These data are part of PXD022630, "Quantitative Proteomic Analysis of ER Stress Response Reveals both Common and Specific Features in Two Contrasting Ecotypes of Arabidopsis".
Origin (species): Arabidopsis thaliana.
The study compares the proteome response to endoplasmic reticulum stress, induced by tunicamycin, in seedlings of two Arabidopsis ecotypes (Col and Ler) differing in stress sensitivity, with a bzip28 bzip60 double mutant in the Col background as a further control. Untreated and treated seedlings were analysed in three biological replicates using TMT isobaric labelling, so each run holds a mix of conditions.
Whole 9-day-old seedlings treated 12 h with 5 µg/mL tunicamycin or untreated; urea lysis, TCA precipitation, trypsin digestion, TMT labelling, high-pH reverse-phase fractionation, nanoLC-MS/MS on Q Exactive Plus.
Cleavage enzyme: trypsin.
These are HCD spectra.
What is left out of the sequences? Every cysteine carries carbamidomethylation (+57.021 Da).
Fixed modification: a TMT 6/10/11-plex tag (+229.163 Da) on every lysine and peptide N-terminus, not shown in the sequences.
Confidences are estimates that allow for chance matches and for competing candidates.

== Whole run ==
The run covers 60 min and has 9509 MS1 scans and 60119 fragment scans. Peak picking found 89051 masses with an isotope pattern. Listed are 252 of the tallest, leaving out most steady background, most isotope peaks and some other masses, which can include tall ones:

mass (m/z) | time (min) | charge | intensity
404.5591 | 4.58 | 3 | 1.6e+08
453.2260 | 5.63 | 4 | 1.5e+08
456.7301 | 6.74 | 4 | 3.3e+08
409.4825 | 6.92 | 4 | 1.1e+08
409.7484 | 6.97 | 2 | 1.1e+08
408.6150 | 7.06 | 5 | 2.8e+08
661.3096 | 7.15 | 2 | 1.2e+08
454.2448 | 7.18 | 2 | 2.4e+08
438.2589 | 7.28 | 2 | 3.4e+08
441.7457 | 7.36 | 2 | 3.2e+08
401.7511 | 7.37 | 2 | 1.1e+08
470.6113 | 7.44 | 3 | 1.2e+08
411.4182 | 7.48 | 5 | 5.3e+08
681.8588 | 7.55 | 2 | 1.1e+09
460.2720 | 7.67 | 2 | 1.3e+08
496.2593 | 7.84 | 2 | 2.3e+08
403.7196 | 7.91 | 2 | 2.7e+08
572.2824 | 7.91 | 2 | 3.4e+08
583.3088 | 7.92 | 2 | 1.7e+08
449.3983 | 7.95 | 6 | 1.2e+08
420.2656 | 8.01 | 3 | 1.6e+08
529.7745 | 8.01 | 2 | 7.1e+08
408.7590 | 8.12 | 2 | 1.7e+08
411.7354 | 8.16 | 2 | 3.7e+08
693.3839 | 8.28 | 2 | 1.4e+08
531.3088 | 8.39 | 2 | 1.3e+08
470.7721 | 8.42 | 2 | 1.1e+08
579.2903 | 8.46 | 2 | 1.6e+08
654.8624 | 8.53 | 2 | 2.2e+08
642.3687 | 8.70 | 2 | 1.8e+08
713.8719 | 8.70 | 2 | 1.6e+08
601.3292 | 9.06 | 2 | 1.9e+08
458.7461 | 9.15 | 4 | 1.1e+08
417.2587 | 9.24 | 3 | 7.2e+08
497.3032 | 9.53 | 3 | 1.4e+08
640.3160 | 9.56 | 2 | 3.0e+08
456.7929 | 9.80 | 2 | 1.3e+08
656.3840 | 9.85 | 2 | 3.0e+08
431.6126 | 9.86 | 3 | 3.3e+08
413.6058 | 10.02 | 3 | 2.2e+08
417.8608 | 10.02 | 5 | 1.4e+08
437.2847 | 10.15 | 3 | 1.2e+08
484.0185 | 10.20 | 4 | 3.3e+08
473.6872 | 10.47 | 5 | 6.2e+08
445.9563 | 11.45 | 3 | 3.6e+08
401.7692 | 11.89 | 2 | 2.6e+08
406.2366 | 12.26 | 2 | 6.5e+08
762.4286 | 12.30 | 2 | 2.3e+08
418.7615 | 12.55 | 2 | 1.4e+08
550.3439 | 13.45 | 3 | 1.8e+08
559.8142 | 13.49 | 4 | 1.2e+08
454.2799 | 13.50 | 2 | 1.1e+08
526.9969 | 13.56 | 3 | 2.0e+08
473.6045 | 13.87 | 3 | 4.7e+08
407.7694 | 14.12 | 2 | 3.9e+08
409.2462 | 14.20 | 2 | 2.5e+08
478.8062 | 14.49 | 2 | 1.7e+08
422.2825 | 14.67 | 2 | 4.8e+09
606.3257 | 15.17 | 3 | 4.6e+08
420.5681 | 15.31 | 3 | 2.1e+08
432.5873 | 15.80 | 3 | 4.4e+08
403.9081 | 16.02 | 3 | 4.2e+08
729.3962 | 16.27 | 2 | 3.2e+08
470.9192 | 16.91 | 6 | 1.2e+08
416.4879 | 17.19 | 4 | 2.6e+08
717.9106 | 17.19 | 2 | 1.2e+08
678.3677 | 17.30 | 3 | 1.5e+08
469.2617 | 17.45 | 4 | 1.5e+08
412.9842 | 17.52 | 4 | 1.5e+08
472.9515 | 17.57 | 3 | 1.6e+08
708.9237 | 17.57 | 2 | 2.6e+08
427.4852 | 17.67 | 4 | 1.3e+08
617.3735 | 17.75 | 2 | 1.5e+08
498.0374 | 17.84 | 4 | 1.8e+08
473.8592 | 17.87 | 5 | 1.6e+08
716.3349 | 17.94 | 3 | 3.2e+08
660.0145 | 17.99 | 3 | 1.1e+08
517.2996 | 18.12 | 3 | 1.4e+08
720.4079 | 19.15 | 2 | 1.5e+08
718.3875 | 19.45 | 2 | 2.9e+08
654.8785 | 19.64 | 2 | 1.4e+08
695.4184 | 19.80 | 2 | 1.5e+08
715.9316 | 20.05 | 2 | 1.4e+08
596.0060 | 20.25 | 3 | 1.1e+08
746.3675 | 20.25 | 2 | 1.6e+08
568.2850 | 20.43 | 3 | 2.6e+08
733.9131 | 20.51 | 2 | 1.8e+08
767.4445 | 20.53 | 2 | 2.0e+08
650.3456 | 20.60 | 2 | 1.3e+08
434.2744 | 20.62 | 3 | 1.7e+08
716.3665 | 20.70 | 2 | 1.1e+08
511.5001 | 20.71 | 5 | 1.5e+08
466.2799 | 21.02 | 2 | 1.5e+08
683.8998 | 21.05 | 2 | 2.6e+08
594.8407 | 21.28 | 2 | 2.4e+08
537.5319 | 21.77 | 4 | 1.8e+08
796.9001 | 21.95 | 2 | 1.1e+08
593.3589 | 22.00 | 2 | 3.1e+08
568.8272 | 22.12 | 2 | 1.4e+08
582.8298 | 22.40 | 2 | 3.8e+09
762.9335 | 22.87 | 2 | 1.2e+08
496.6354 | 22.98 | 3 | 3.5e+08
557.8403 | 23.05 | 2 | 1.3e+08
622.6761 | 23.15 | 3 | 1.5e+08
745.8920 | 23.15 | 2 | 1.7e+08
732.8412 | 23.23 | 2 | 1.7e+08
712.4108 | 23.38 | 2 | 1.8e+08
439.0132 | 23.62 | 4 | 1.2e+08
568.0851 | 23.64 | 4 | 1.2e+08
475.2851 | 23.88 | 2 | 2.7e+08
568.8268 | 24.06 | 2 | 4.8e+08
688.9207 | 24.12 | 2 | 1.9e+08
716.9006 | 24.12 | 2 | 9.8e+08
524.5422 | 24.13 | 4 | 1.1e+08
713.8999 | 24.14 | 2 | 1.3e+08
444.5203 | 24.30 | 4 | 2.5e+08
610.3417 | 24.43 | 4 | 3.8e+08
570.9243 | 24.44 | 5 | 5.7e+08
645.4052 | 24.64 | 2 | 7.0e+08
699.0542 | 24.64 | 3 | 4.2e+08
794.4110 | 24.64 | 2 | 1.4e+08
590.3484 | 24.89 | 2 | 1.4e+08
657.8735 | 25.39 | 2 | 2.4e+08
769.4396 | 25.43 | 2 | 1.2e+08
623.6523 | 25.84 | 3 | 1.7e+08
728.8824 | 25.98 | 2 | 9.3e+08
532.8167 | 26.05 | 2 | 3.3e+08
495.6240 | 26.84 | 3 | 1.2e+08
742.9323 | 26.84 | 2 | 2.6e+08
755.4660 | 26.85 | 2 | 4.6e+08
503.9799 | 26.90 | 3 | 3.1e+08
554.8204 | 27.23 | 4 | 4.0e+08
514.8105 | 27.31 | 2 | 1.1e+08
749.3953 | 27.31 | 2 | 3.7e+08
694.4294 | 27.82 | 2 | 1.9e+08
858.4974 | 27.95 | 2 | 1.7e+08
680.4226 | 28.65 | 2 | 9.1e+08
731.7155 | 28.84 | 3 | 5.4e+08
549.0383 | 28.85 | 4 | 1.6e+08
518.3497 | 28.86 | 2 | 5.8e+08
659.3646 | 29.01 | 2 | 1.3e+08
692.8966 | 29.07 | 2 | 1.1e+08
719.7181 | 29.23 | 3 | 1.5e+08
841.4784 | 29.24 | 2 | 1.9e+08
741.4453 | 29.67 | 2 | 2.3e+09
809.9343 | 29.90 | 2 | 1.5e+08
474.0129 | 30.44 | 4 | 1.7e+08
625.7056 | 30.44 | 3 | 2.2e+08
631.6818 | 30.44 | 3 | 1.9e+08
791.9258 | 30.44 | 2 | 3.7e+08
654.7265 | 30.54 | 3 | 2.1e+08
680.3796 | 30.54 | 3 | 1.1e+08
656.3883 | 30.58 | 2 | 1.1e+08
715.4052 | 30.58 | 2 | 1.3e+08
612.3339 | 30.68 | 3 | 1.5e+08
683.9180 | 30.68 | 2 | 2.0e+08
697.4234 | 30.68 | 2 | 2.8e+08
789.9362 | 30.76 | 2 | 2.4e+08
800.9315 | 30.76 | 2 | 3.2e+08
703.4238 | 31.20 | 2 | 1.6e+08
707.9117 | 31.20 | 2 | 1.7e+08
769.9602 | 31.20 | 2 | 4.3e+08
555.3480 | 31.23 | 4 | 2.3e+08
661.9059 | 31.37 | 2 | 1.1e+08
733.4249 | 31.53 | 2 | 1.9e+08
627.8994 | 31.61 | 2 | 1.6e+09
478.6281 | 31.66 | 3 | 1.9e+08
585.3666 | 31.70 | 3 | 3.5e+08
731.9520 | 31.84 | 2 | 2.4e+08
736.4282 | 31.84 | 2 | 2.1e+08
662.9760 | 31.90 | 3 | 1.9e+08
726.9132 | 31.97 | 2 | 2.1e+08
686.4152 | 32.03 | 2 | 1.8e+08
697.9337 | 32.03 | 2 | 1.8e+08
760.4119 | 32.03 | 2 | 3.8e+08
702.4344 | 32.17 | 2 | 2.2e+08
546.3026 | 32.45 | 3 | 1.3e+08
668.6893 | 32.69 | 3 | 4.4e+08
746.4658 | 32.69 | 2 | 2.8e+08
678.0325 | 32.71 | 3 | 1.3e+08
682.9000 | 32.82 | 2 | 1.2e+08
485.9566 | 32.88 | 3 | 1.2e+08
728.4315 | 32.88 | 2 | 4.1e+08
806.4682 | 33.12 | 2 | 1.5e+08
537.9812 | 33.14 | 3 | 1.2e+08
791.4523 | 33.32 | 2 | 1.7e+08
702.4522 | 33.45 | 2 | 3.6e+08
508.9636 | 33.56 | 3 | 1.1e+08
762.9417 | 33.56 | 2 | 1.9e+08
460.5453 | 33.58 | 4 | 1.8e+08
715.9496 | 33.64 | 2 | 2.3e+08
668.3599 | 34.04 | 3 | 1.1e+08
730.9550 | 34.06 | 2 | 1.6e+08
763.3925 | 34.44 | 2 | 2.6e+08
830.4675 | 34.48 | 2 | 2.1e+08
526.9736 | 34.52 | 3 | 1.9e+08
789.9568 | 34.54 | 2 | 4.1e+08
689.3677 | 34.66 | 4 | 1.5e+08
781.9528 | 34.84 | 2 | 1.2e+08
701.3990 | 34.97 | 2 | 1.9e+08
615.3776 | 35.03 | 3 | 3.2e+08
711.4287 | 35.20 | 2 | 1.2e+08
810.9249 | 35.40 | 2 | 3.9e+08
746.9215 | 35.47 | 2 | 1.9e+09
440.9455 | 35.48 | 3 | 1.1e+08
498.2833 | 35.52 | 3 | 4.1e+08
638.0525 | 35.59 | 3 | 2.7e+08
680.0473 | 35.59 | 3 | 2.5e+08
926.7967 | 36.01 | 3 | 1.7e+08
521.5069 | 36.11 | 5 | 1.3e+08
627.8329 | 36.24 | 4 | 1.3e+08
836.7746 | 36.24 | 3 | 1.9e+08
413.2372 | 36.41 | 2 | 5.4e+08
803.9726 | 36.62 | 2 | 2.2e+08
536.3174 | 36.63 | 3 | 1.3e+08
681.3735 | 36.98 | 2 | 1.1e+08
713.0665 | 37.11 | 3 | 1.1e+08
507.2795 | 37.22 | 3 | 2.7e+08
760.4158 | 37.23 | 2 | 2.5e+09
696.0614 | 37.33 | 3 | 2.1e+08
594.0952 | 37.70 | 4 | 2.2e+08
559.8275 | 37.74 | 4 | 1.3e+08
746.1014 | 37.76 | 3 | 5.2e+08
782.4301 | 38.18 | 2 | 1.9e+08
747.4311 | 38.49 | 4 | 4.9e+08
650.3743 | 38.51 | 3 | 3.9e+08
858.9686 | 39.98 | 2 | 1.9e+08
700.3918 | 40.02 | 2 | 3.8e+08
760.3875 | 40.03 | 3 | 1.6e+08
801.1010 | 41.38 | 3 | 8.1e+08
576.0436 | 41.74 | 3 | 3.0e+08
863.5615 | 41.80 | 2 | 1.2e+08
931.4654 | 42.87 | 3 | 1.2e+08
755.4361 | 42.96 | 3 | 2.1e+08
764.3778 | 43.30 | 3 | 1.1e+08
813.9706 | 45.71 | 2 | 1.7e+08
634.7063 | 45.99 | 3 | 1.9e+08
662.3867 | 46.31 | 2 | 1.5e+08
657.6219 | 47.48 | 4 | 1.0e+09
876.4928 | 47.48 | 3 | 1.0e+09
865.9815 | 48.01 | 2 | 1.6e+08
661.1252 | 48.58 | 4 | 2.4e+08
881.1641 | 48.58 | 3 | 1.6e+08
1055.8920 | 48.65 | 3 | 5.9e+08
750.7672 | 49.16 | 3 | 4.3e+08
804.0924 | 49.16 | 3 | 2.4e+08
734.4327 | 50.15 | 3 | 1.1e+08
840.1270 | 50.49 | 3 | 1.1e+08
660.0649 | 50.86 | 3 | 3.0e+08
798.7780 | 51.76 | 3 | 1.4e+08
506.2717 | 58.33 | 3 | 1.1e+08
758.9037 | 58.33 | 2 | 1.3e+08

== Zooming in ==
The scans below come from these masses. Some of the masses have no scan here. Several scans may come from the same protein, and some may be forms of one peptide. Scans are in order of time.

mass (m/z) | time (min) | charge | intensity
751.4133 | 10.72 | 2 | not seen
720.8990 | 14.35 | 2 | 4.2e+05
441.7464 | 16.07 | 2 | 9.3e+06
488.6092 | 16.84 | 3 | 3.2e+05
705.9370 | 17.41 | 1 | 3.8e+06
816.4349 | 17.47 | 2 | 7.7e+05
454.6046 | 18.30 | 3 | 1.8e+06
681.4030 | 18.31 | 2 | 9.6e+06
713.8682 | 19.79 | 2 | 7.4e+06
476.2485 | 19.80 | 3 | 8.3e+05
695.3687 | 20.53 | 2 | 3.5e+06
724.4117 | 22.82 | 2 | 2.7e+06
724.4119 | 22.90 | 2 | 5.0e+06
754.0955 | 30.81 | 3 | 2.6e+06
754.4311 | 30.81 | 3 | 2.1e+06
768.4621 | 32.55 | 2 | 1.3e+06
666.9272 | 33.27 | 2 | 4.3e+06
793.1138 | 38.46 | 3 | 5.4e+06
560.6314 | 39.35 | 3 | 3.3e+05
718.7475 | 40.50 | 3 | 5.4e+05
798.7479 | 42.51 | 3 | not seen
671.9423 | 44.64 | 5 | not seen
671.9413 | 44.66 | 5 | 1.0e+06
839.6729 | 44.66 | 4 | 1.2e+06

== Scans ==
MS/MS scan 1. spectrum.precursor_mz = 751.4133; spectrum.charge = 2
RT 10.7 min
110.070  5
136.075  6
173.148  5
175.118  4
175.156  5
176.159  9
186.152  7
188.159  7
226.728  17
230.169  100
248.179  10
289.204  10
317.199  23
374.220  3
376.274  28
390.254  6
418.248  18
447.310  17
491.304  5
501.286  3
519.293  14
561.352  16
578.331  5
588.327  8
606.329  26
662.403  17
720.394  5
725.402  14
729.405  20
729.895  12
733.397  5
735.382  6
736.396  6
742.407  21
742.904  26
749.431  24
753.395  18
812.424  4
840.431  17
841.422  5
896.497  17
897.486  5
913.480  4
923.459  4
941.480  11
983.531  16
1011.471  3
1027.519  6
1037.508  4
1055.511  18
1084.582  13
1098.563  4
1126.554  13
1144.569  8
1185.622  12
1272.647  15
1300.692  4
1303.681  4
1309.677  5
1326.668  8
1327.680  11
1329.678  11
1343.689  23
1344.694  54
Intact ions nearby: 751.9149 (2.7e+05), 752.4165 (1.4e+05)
Marked peaks: 376.27 = y1 +K | 447.31 = y2 +A | 561.35 = y3 +N | 662.40 = y4 +T | 749.43 = y5 +S | 896.50 = y6 +F | 983.53 = y7 +S | 1084.58 = y8 +T | 1185.62 = y9 +T | 317.20 = b1 +S | 418.25 = b2 +T | 519.29 = b3 +T | 606.33 = b4 +S | 753.40 = b5 +F | 840.43 = b6 +S | 941.48 = b7 +T | 1055.51 = b8 +N | 1126.55 = b9 +A | 501.29 = b3-H2O | 735.38 = b5-H2O | 923.46 = b7-H2O | 1037.51 = b8-H2O | 289.20 = a1 | 390.25 = a2 | 491.30 = a3 | 578.33 = a4 | 725.40 = a5 | 812.42 = a6 | 913.48 = a7 | 1027.52 = a8 | 1098.56 = a9 | 742.41 = precursor-H2O 2+ | 742.90 = precursor-NH3 2+ | 230.17 = cleaved tag | 841.42 = b6 isotope | 897.49 = y6 isotope
Leading candidate: STTSFSTNAK
Assignment confidence: 0.99
From: Probable plastid-lipid-associated protein 1, chloroplastic (PAP1, O81439)

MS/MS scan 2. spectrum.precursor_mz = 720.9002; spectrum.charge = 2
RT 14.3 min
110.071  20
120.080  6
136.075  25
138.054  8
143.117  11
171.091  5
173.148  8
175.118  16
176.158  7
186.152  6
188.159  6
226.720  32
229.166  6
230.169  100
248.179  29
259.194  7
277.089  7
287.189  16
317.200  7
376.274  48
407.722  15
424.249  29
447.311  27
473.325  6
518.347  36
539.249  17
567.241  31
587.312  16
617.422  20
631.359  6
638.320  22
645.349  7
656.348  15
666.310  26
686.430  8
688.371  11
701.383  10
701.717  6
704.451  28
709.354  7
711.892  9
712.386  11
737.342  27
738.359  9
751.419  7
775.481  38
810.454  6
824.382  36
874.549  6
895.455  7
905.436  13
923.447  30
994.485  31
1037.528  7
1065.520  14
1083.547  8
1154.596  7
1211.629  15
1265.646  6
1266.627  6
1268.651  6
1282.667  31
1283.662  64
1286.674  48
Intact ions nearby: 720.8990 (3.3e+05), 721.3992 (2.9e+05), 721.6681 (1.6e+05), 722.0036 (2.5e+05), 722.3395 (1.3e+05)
Marked peaks: 376.27 = y1 +K | 447.31 = y2 +A | 518.35 = y3 +A | 617.42 = y4 +V | 704.45 = y5 +S | 737.34 = b4 | 824.38 = b5 +S | 923.45 = b6 +V | 994.49 = b7 +A | 1065.52 = b8 +A | 686.43 = y5-H2O | 905.44 = b6-H2O | 709.35 = a4 | 895.46 = a6 | 1037.53 = a8 | 711.89 = precursor-H2O 2+ | 712.39 = precursor-NH3 2+ | 136.08 = immonium Y | 230.17 = cleaved tag
Leading candidate: ESQYSVAAK
Assignment confidence: 0.60
From: Pentatricopeptide repeat-containing protein At2g18940, chloroplastic (At2g18940, O64624), if the peptide is right

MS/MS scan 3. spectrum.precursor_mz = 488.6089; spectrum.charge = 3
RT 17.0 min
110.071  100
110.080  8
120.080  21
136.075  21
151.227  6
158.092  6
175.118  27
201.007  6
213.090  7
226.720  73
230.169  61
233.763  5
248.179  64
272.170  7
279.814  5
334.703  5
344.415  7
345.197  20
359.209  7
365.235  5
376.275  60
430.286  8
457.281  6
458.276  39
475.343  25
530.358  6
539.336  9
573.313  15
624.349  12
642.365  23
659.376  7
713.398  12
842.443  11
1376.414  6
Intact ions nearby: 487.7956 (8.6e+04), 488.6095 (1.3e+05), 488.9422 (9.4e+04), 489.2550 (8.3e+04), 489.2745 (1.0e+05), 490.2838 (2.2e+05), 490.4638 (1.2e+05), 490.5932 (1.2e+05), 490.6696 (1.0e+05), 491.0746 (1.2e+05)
Marked peaks: 376.28 = y1 +K | 475.34 = y2 +V | 345.20 = b1 +D | 458.28 = b2 +I | 642.37 = b4 +PS | 713.40 = b5 +A | 842.44 = b6 +E | 624.35 = b4-H2O | 430.29 = a2 | 230.17 = cleaved tag
Leading candidate: DIPSAEM(ox)VK
Assignment confidence: 0.99
From: Monodehydroascorbate reductase 4, peroxisomal (MDAR4, Q9LK94)

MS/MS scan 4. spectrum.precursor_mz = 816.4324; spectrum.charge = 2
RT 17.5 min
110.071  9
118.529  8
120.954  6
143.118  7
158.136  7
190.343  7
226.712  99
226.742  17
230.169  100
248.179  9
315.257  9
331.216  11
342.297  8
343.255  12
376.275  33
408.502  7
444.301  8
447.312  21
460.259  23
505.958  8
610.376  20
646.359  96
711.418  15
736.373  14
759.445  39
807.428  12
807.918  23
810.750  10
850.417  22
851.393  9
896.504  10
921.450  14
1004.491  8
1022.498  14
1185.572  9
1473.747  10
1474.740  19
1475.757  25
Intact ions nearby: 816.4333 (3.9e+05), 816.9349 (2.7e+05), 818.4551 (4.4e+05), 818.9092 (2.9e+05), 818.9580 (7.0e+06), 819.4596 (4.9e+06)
Marked peaks: 376.28 = y1 +K | 447.31 = y2 +A | 610.38 = y3 +Y | 711.42 = y4 +T | 896.50 = y6 +NA | 331.22 = b1 +T | 460.26 = b2 +E | 736.37 = b4 +FE | 850.42 = b5 +N | 921.45 = b6 +A | 1022.50 = b7 +T | 1185.57 = b8 +Y | 1004.49 = b7-H2O | 807.43 = precursor-H2O 2+ | 807.92 = precursor-NH3 2+ | 230.17 = cleaved tag
Leading candidate: TEFENATYAK
Assignment confidence: 0.99
From: XRCC4 (AXX17_At3g24900, A0A178VEA7)

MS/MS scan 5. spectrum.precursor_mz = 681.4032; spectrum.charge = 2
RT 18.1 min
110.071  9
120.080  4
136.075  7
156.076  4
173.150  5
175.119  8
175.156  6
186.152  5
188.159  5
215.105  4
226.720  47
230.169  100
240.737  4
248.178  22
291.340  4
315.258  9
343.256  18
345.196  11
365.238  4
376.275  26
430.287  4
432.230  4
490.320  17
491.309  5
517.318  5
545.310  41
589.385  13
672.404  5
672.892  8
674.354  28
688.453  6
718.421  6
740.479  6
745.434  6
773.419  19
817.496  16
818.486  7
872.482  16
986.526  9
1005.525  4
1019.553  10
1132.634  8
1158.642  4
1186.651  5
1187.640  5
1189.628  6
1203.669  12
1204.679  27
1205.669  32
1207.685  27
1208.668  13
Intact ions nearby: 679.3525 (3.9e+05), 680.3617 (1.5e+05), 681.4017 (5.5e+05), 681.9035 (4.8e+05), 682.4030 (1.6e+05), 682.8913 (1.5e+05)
Marked peaks: 376.28 = y1 +K | 490.32 = y2 +N | 589.39 = y3 +V | 688.45 = y4 +V | 817.50 = y5 +E | 1019.55 = y7 +SD | 343.26 = b1 +L | 430.29 = b2 +S | 545.31 = b3 +D | 674.35 = b4 +E | 773.42 = b5 +V | 872.48 = b6 +V | 986.53 = b7 +N | 315.26 = a1 | 517.32 = a3 | 745.43 = a5 | 672.40 = precursor-H2O 2+ | 672.89 = precursor-NH3 2+ | 230.17 = cleaved tag | 818.49 = y5 isotope
Leading candidate: LSDEVVNK
Assignment confidence: 0.99
From: XRCC4 (AXX17_At3g24900, A0A178VEA7)

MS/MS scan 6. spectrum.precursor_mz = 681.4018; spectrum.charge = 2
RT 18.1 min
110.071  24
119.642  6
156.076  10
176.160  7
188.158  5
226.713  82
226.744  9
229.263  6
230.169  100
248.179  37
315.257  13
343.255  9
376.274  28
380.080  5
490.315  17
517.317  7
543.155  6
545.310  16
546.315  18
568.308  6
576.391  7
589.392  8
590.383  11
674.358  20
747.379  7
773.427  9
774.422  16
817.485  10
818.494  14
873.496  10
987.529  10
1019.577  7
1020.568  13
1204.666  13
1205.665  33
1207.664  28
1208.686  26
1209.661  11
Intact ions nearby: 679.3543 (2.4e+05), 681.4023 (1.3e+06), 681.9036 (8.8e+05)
Same precursor as scan 5 and at about the same time. Shared peaks include scan 5's b1, b3, b4, b5, y1, y2, y3 and y5.
Marked peaks: 376.27 = y1 +K | 490.32 = y2 +N | 589.39 = y3 +V | 817.49 = y5 +EV | 1019.58 = y7 +SD | 343.26 = b1 +L | 545.31 = b3 +SD | 674.36 = b4 +E | 773.43 = b5 +V | 315.26 = a1 | 517.32 = a3 | 230.17 = cleaved tag
Leading candidate: LSDEVVNK
Assignment confidence: 0.99
From: XRCC4 (AXX17_At3g24900, A0A178VEA7)

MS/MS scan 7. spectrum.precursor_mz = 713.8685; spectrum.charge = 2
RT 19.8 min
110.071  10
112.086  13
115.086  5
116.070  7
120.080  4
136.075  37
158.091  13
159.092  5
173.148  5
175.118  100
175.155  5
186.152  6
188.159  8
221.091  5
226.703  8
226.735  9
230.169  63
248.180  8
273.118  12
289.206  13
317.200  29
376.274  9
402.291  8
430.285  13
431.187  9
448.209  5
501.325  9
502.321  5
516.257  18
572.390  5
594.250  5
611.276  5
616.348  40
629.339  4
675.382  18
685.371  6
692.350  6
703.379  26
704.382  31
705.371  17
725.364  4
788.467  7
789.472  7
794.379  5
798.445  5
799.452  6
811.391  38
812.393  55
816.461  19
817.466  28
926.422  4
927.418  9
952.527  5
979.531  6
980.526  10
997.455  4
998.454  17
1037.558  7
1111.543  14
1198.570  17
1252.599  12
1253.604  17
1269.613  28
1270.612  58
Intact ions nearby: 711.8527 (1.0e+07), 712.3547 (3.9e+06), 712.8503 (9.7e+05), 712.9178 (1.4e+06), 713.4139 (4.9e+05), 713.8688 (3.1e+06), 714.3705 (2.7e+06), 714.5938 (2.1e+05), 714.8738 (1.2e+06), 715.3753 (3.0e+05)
Marked peaks: 175.12 = y1 +R | 448.21 = y4 +GTD | 611.28 = y5 +Y | 811.39 = y7 +SL | 926.42 = y8 +D | 997.46 = y9 +A | 317.20 = b1 +S | 430.29 = b2 +L | 501.33 = b3 +A | 616.35 = b4 +D | 703.38 = b5 +S | 816.46 = b6 +L | 979.53 = b7 +Y | 158.09 = y1-NH3 | 273.12 = y2-NH3 | 431.19 = y4-NH3 | 594.25 = y5-NH3 | 685.37 = b5-H2O | 798.45 = b6-H2O | 289.21 = a1 | 402.29 = a2 | 675.38 = a5 | 788.47 = a6 | 221.09 = internal-YG | 112.09 = immonium R-NH3 | 136.08 = immonium Y | 230.17 = cleaved tag | 502.32 = b3 isotope | 789.47 = a6 isotope
Leading candidate: SLADSLYGTDR
Assignment confidence: 0.99
From: Probable plastid-lipid-associated protein 1, chloroplastic (PAP1, O81439)

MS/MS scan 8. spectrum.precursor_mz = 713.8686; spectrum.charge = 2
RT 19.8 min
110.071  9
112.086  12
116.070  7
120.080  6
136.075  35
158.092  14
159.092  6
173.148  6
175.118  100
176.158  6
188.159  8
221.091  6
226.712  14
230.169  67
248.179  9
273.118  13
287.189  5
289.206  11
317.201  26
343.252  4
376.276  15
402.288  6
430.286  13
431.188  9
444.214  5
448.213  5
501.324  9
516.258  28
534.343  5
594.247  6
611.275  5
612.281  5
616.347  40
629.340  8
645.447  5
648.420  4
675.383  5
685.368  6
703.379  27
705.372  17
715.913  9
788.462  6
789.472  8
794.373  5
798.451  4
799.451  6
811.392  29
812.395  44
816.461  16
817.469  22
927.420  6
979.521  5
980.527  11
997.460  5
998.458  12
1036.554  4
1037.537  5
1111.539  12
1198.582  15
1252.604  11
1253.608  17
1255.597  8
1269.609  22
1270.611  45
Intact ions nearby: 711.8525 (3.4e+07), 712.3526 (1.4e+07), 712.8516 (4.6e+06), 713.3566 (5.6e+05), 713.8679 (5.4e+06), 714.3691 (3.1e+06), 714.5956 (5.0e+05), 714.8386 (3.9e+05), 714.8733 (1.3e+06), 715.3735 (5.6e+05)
The same precursor as scan 7 and at about the same time. Recurring here: scan 7's b5, b6, b7, y1, y4, y5, y7 and y9.
Marked peaks: 175.12 = y1 +R | 448.21 = y4 +GTD | 611.28 = y5 +Y | 811.39 = y7 +SL | 997.46 = y9 +AD | 317.20 = b1 +S | 430.29 = b2 +L | 501.32 = b3 +A | 616.35 = b4 +D | 703.38 = b5 +S | 816.46 = b6 +L | 979.52 = b7 +Y | 1036.55 = b8 +G | 1252.60 = b10 +TD | 158.09 = y1-NH3 | 273.12 = y2-NH3 | 431.19 = y4-NH3 | 594.25 = y5-NH3 | 794.37 = y7-NH3 | 685.37 = b5-H2O | 798.45 = b6-H2O | 289.21 = a1 | 402.29 = a2 | 675.38 = a5 | 788.46 = a6 | 221.09 = internal-YG | 112.09 = immonium R-NH3 | 136.08 = immonium Y | 230.17 = cleaved tag
Leading candidate: SLADSLYGTDR
Assignment confidence: 0.99
From: Probable plastid-lipid-associated protein 1, chloroplastic (PAP1, O81439)

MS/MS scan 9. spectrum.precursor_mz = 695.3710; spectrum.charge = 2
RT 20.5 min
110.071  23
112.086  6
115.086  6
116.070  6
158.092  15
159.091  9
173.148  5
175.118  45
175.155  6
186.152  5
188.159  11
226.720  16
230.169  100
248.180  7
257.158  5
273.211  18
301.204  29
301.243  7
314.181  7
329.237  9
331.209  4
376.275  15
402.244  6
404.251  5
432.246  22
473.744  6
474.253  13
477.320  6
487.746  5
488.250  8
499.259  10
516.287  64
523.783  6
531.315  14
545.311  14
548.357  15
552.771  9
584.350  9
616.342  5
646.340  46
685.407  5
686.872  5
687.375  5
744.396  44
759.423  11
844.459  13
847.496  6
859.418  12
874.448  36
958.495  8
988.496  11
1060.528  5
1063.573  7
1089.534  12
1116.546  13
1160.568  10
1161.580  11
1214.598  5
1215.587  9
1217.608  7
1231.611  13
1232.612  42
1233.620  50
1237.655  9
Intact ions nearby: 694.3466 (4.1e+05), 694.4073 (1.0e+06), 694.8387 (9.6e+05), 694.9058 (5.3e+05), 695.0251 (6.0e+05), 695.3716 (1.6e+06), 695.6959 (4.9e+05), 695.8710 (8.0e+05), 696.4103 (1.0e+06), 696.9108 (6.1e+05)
Marked peaks: 175.12 = y1 +R | 331.21 = y3 +GV | 402.24 = y4 +A | 516.29 = y5 +N | 744.40 = y7 +LD | 859.42 = y8 +D | 958.50 = y9 +V | 1089.53 = y10 +M | 301.20 = b1 +A | 432.25 = b2 +M | 531.32 = b3 +V | 646.34 = b4 +D | 759.42 = b5 +L | 874.45 = b6 +D | 988.50 = b7 +N | 1116.55 = b9 +AG | 158.09 = y1-NH3 | 257.16 = y2-NH3 | 314.18 = y3-NH3 | 499.26 = y5-NH3 | 273.21 = a1 | 404.25 = a2 | 112.09 = immonium R-NH3 | 230.17 = cleaved tag
Leading candidate: AMVDLDNAGVR
Assignment confidence: 0.99
From: Uncharacterized protein At2g18900 (At2g18900, O64620)

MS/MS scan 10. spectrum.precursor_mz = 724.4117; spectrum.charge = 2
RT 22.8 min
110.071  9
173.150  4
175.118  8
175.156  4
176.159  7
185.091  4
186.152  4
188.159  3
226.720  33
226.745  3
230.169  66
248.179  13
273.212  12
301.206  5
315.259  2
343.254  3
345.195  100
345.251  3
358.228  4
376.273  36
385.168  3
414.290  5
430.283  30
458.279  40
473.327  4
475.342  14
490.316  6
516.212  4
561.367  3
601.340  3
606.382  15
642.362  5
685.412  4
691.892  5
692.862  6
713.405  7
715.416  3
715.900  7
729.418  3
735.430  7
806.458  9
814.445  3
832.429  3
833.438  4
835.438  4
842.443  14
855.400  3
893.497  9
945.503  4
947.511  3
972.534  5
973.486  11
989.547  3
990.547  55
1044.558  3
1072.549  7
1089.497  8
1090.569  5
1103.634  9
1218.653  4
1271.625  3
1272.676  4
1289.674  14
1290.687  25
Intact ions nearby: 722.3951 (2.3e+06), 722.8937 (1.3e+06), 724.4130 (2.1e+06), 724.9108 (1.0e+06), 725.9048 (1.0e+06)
Compared with scan 3, the neutral mass is about 16.00 Da lighter. The peaks in common include that scan's b1, b2, b4, b5, b6, y1 and y2.
Marked peaks: 376.27 = y1 +K | 475.34 = y2 +V | 606.38 = y3 +M | 735.43 = y4 +E | 806.46 = y5 +A | 893.50 = y6 +S | 990.55 = y7 +P | 1103.63 = y8 +I | 345.20 = b1 +D | 458.28 = b2 +I | 642.36 = b4 +PS | 713.41 = b5 +A | 842.44 = b6 +E | 973.49 = b7 +M | 1072.55 = b8 +V | 972.53 = y7-H2O | 430.28 = a2 | 685.41 = a5 | 814.45 = a6 | 1044.56 = a8 | 715.42 = precursor-H2O 2+ | 715.90 = precursor-NH3 2+ | 185.09 = internal-PS | 385.17 = internal-PSAE | 516.21 = internal-PSAEM | 230.17 = cleaved tag
Leading candidate: DIPSAEMVK
Assignment confidence: 0.99
From: Monodehydroascorbate reductase 4, peroxisomal (MDAR4, Q9LK94)

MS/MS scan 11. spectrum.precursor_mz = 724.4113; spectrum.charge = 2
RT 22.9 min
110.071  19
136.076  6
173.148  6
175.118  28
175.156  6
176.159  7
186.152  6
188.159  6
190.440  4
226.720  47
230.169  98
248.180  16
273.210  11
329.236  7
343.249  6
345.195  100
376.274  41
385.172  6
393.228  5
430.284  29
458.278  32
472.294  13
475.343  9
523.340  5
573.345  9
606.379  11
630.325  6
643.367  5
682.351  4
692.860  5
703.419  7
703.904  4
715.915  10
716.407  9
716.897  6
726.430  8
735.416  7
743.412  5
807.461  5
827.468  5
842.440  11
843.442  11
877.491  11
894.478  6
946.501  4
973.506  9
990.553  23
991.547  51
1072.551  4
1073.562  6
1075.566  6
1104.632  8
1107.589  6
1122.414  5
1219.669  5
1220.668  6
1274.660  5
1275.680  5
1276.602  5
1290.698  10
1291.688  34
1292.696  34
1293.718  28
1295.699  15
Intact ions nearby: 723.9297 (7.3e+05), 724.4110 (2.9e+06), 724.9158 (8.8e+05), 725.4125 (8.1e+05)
The same precursor as scan 10 and at about the same time. Recurring here: that scan's b2, b6, b8, y1, y2, y3, y4 and y7.
Marked peaks: 376.27 = y1 +K | 475.34 = y2 +V | 606.38 = y3 +M | 735.42 = y4 +E | 990.55 = y7 +PSA | 345.20 = b1 +D | 458.28 = b2 +I | 842.44 = b6 | 1072.55 = b8 +MV | 430.28 = a2 | 385.17 = internal-PSAE | 230.17 = cleaved tag | 843.44 = b6 isotope
Leading candidate: DIPSAEMVK
Assignment confidence: 0.99
From: Monodehydroascorbate reductase 4, peroxisomal (MDAR4, Q9LK94)

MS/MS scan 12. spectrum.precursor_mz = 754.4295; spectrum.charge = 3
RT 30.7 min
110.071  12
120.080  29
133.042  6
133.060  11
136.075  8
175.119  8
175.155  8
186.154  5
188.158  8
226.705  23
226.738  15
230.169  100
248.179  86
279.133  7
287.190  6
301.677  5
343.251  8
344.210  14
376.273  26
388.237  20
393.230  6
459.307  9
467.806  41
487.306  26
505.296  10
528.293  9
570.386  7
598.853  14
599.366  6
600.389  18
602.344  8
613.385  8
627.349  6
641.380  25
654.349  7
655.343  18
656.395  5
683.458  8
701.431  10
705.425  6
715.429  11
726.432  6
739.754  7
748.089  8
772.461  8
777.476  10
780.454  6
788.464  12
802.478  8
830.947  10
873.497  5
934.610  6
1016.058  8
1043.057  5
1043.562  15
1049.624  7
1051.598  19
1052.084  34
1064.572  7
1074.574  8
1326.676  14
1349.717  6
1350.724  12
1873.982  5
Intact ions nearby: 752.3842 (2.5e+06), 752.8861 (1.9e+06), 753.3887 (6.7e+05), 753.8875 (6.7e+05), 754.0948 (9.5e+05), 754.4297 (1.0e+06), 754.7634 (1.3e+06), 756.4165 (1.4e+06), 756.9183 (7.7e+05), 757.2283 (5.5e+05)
Marked peaks: 376.27 = y1 +K | 934.61 = y4 +SNK | 467.81 = y4 2+ | 1049.62 = y5 +D | 598.85 = y6 2+ +F | 830.95 = y10 2+ | 287.19 = b1 +G | 388.24 = b2 +T | 487.31 = b3 +V | 600.39 = b4 +L | 701.43 = b5 +T | 788.46 = b6 +S | 1064.57 = b8 +FE | 1326.68 = b10 +FD | 459.31 = a3 | 748.09 = precursor-H2O 3+ | 120.08 = immonium F | 230.17 = cleaved tag
Leading candidate: GTVLTSFEFDSNKK via the M+1 peak
Assignment confidence: 0.99
From: Monodehydroascorbate reductase 4, peroxisomal (MDAR4, Q9LK94)

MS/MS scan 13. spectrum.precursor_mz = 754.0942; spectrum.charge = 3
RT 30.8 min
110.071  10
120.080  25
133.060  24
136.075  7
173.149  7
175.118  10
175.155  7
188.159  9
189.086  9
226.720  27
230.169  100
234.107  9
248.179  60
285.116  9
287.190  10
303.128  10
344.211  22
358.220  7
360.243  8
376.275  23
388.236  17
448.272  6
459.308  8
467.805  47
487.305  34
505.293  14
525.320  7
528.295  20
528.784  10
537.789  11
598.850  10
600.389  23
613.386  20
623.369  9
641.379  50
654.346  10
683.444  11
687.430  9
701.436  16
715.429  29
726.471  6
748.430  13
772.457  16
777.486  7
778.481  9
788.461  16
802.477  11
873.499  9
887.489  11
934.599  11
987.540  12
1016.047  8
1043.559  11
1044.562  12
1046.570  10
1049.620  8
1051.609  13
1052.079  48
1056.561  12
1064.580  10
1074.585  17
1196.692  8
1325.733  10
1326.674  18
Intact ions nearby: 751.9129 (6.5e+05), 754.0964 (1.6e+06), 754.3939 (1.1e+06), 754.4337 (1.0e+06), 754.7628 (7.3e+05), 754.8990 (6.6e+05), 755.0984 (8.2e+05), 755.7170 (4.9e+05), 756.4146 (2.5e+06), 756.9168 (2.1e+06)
Marked peaks: 376.28 = y1 +K | 934.60 = y4 +SNK | 467.81 = y4 2+ | 1049.62 = y5 +D | 525.32 = y5 2+ | 1196.69 = y6 +F | 598.85 = y6 2+ | 1325.73 = y7 +E | 887.49 = y11 2+ | 987.54 = y13 2+ +TV | 287.19 = b1 +G | 388.24 = b2 +T | 487.31 = b3 +V | 600.39 = b4 +L | 701.44 = b5 +T | 788.46 = b6 +S | 1064.58 = b8 +FE | 1326.67 = b10 +FD | 1046.57 = b8-H2O | 360.24 = a2 | 459.31 = a3 | 748.43 = precursor-NH3 3+ | 120.08 = immonium F | 230.17 = cleaved tag
Leading candidate: GTVLTSFEFDSNKK
Assignment confidence: 0.99
From: Monodehydroascorbate reductase 4, peroxisomal (MDAR4, Q9LK94)

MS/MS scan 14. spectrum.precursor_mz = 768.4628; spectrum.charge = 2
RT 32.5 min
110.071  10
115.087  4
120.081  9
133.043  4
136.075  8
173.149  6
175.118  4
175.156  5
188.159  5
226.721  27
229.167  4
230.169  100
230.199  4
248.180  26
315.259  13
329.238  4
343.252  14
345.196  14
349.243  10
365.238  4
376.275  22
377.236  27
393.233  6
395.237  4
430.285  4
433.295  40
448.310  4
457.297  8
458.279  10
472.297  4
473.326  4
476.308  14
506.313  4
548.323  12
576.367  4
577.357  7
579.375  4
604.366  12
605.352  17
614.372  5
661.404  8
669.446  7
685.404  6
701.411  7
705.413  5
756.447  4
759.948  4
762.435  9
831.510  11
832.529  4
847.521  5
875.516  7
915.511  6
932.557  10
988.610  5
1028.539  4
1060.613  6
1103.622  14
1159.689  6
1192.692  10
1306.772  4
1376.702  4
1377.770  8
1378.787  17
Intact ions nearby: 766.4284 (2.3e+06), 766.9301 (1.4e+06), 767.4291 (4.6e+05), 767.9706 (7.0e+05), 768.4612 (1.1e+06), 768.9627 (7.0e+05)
Marked peaks: 376.28 = y1 +K | 433.30 = y2 +G | 548.32 = y3 +N(deam) | 661.40 = y4 +L | 831.51 = y6 +GL | 932.56 = y7 +T | 1060.61 = y8 +Q | 1159.69 = y9 +V | 377.24 = b1 +F | 476.31 = b2 +V | 604.37 = b3 +Q | 705.41 = b4 +T | 762.44 = b5 +G | 875.52 = b6 +L | 988.61 = b7 +L | 1103.62 = b8 +N(deam) | 349.24 = a1 | 448.31 = a2 | 576.37 = a3 | 847.52 = a6 | 759.95 = precursor-NH3 2+ | 120.08 = immonium F | 230.17 = cleaved tag
Leading candidate: FVQTGLLN(deam)GK
Assignment confidence: 0.99
From: Thylakoid lumenal 17.9 kDa protein, chloroplastic (At4g24930, Q9SW33)

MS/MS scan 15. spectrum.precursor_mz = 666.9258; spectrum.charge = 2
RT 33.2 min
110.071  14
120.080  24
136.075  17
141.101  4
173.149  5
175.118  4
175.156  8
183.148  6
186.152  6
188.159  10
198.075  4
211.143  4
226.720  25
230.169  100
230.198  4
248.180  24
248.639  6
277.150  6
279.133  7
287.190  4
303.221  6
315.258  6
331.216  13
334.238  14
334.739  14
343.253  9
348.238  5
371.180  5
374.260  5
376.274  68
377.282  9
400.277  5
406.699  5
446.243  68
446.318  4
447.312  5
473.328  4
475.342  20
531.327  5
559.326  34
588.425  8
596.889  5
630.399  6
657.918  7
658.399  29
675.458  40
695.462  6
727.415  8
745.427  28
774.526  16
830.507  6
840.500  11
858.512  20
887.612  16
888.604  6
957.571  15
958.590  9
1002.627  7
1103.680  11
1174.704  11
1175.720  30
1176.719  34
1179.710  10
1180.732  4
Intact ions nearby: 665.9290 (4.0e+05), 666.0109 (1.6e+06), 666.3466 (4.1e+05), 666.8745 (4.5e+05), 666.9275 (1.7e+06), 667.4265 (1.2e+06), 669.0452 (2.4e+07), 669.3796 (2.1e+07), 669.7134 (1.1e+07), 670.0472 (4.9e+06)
Marked peaks: 376.27 = y1 +K | 475.34 = y2 +V | 588.43 = y3 +L | 675.46 = y4 +S | 774.53 = y5 +V | 887.61 = y6 +L | 1002.63 = y7 +D | 331.22 = b1 +T | 446.24 = b2 +D | 559.33 = b3 +L | 658.40 = b4 +V | 745.43 = b5 +S | 858.51 = b6 +L | 957.57 = b7 +V | 727.42 = b5-H2O | 840.50 = b6-H2O | 303.22 = a1 | 531.33 = a3 | 630.40 = a4 | 830.51 = a6 | 657.92 = precursor-H2O 2+ | 230.17 = cleaved tag | 377.28 = y1 isotope | 888.60 = y6 isotope | 958.59 = b7 isotope
Leading candidate: TDLVSLVK
Assignment confidence: 0.99
From: Pentatricopeptide repeat-containing protein At2g18940, chloroplastic (At2g18940, O64624)

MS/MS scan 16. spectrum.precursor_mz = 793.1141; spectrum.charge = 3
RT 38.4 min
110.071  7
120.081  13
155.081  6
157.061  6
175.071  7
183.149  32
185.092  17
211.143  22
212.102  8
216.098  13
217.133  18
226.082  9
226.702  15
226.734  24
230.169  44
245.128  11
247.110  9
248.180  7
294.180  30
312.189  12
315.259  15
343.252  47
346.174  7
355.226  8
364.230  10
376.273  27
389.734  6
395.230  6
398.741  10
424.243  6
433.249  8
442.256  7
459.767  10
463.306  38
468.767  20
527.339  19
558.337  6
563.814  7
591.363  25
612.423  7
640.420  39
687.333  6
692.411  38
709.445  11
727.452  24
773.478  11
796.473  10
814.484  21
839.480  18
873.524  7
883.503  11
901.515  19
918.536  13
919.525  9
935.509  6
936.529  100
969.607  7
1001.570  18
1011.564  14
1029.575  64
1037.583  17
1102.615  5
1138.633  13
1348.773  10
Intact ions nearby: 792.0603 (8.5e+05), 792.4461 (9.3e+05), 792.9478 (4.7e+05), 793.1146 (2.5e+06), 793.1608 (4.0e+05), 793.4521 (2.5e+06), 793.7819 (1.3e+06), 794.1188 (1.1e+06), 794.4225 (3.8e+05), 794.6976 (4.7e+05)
Marked peaks: 376.27 = y1 +K | 463.31 = y2 +S | 591.36 = y3 +Q | 692.41 = y4 +T | 839.48 = y5 +F | 936.53 = y6 +P | 468.77 = y6 2+ | 1037.58 = y7 +T | 1138.63 = y8 +T | 1348.77 = y10 +PL | 343.25 = b1 +I | 527.34 = b3 +PS | 640.42 = b4 +L | 727.45 = b5 +S | 814.48 = b6 +S | 901.52 = b7 +S | 1029.58 = b8 +Q | 459.77 = y6-H2O 2+ | 709.45 = b5-H2O | 796.47 = b6-H2O | 883.50 = b7-H2O | 1011.56 = b8-H2O | 315.26 = a1 | 612.42 = a4 | 873.52 = a7 | 1001.57 = a8 | 157.06 = internal-SS-H2O | 175.07 = internal-SS | 183.15 = internal-PL-CO | 185.09 = internal-PS | 211.14 = internal-PL | 216.10 = internal-SQ | 217.13 = internal-PF-CO | 245.13 = internal-PF | 294.18 = internal-PLT-H2O | 312.19 = internal-PLT | 346.17 = internal-TPF | 120.08 = immonium F | 230.17 = cleaved tag
Leading candidate: IPSLSSSQPLTTPFTQSK
Assignment confidence: 0.99
From: Thylakoid lumenal 17.9 kDa protein, chloroplastic (At4g24930, Q9SW33)

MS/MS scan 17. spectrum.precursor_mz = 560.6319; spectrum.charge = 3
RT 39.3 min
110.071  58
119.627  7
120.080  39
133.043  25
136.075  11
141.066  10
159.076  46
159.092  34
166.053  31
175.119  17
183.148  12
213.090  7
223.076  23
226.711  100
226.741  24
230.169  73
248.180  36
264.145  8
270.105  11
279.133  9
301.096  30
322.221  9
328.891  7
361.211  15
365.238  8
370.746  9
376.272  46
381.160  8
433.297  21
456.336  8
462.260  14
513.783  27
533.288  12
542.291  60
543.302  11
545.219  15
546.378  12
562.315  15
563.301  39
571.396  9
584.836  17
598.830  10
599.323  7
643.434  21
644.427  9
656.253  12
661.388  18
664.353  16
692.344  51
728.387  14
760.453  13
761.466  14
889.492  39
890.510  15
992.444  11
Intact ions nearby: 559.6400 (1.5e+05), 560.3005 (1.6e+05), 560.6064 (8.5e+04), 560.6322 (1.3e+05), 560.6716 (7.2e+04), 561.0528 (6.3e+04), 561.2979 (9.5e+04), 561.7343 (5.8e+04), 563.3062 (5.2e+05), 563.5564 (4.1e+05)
Marked peaks: no ion series assigned
Leading candidate: unassigned

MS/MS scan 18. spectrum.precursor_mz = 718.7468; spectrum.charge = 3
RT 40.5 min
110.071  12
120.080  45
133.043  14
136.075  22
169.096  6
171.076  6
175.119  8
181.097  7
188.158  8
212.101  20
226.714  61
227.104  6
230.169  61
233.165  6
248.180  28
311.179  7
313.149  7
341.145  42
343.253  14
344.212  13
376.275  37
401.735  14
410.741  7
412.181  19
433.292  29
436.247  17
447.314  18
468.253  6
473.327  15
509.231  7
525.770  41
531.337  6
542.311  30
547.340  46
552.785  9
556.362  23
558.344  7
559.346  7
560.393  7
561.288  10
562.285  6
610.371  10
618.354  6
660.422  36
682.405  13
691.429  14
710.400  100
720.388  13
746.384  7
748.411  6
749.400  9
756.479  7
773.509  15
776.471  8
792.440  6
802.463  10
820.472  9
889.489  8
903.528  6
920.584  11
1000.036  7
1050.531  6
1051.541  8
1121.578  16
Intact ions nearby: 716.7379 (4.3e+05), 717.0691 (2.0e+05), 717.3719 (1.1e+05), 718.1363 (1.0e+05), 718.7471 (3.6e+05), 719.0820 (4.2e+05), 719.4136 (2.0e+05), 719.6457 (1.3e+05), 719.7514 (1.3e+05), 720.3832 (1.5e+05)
Marked peaks: 376.28 = y1 +K | 433.29 = y2 +G | 547.34 = y3 +N | 660.42 = y4 +L | 773.51 = y5 +L | 920.58 = y6 +F | 344.21 = b1 +N | 542.31 = b3 +PT | 710.40 = b5 +PA | 1050.53 = b8 +PNE | 1121.58 = b9 +A | 756.48 = y5-NH3 | 682.41 = a5 | 341.15 = internal-PNE | 412.18 = internal-APNE | 509.23 = internal-PAPNE | 120.08 = immonium F | 230.17 = cleaved tag
Leading candidate: NPTPAPNEALFLLNGK
Assignment confidence: 0.99
From: Probable plastid-lipid-associated protein 1, chloroplastic (PAP1, O81439)

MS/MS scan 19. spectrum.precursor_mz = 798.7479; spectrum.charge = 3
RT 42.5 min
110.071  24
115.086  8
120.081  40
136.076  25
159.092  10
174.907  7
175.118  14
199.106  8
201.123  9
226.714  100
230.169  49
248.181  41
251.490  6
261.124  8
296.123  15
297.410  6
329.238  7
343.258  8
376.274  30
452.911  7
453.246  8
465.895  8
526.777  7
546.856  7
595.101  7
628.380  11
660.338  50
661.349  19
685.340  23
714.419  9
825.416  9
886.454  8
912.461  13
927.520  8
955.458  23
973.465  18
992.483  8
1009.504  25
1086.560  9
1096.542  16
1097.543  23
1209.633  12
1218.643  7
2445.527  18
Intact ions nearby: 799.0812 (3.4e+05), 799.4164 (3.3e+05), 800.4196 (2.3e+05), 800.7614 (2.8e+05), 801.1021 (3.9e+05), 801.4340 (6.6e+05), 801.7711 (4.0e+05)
Marked peaks: 175.12 = y1 +R | 825.42 = y7 | 912.46 = y8 +S | 1009.50 = y9 +P | 1096.54 = y10 +S | 1209.63 = y11 +I | 660.34 = b4 | 886.45 = b6 +PE | 973.47 = b7 +S | 1086.56 = b8 +I | 992.48 = y9-NH3 | 955.46 = b7-H2O | 120.08 = immonium F | 230.17 = cleaved tag | 661.35 = b4 isotope
Leading candidate: ETAEPESIVISPSGEFFGIR
Assignment confidence: 0.99
From: Uncharacterized protein At2g18900 (At2g18900, O64620)

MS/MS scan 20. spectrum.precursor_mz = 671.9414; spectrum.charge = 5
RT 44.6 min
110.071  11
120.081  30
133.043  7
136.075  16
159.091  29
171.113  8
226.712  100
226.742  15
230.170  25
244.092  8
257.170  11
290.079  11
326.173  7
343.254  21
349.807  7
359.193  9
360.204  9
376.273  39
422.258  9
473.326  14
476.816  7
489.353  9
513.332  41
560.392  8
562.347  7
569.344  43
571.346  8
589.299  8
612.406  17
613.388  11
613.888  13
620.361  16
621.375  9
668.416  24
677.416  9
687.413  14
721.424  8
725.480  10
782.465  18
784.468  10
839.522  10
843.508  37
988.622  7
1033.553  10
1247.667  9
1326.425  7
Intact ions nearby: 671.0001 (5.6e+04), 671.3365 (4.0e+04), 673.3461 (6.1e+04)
Marked peaks: 376.27 = y1 +K | 513.33 = y2 +H | 257.17 = y2 2+ | 612.41 = y3 +V | 725.48 = y4 +L | 839.52 = y5 +N | 476.82 = y6 2+ +I | 620.36 = y9 2+ +TDA | 343.25 = b1 +L | 569.34 = b3 +PE | 668.42 = b4 +V | 782.47 = b5 +N | 326.17 = internal-PEV | 110.07 = immonium H | 133.04 = immonium C(cam) | 159.09 = immonium W | 230.17 = cleaved tag
Leading candidate: LPEVNEEGSQWTDCELTDAINLVHK
Assignment confidence: 0.90
From: Protein DGS1, mitochondrial (DGS1, Q8GUK1)

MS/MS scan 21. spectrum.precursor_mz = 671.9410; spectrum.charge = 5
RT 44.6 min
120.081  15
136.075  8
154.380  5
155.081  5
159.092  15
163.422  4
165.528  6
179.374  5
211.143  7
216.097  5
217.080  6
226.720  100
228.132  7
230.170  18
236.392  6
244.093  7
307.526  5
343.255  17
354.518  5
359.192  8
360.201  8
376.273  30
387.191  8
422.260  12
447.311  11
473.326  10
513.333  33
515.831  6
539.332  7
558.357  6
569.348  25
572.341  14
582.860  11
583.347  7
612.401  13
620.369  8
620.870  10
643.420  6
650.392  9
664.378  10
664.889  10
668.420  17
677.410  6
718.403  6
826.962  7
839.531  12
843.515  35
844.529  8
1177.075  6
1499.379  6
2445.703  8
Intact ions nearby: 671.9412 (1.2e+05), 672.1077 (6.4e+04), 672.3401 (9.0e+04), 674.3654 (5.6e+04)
The same precursor as scan 20 and at about the same time. The peaks in common include that scan's b1, b3, b4, y1, y2, y3, y5 and y9 2+.
Marked peaks: 376.27 = y1 +K | 513.33 = y2 +H | 612.40 = y3 +V | 839.53 = y5 +NL | 620.37 = y9 2+ | 343.26 = b1 +L | 569.35 = b3 +PE | 668.42 = b4 +V | 159.09 = immonium W | 230.17 = cleaved tag | 620.87 = y9 2+ isotope
Leading candidate: LPEVNEEGSQWTDCELTDAINLVHK
Assignment confidence: 0.90
From: Protein DGS1, mitochondrial (DGS1, Q8GUK1)

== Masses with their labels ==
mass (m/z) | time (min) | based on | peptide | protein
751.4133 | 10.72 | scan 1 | STTSFSTNAK | PAP1
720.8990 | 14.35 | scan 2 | ESQYSVAAK (uncertain) | At2g18940, if the peptide is right
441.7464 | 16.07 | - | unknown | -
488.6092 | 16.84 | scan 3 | DIPSAEM(ox)VK | MDAR4
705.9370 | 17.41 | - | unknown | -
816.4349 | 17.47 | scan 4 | TEFENATYAK | XRCC4 (A0A178VEA7)
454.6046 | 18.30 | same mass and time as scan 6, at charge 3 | LSDEVVNK | XRCC4 (A0A178VEA7)
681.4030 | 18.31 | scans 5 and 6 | LSDEVVNK | XRCC4 (A0A178VEA7)
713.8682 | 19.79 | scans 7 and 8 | SLADSLYGTDR | PAP1
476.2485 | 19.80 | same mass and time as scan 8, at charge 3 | SLADSLYGTDR | PAP1
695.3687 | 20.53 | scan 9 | AMVDLDNAGVR | Uncharacterized protein At2g18900 (O64620)
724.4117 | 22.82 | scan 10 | DIPSAEMVK | MDAR4
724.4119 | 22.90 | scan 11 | DIPSAEMVK | MDAR4
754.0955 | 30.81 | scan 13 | GTVLTSFEFDSNKK | MDAR4
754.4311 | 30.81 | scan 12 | GTVLTSFEFDSNKK via the M+1 peak | MDAR4
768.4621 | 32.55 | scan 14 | FVQTGLLN(deam)GK | At4g24930
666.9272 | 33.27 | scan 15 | TDLVSLVK | At2g18940
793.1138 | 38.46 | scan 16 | IPSLSSSQPLTTPFTQSK | At4g24930
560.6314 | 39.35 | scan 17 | unknown | -
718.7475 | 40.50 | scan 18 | NPTPAPNEALFLLNGK | PAP1
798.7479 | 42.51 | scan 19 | ETAEPESIVISPSGEFFGIR | Uncharacterized protein At2g18900 (O64620)
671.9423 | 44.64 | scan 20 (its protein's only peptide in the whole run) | LPEVNEEGSQWTDCELTDAINLVHK | DGS1 (rests on one peptide)
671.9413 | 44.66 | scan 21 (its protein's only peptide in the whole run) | LPEVNEEGSQWTDCELTDAINLVHK | DGS1 (rests on one peptide)
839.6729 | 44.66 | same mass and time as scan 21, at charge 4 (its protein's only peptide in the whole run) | LPEVNEEGSQWTDCELTDAINLVHK | DGS1 (rests on one peptide)

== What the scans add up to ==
- Scans 1, 7, 8 and 18: 3 peptides of Probable plastid-lipid-associated protein 1, chloroplastic (PAP1, O81439). These scans cover residues 97-107, 130-145 and 195-204 of its 318 residues.
- Scans 3, 10, 11, 12 and 13: 2 peptides of Monodehydroascorbate reductase 4, peroxisomal (MDAR4, Q9LK94). These scans cover residues 224-237 and 439-447 of its 488 residues.
- Scans 4, 5 and 6: 2 peptides of XRCC4 (AXX17_At3g24900, A0A178VEA7). These scans cover residues 137-144 and 170-179 of its 248 residues.
- Scans 9 and 19: 2 peptides of Uncharacterized protein At2g18900 (At2g18900, O64620). These scans cover residues 165-184 and 258-268 of its 812 residues.
- Scans 14 and 16: 2 peptides of Thylakoid lumenal 17.9 kDa protein, chloroplastic (At4g24930, Q9SW33). These scans cover residues 64-91 of its 225 residues.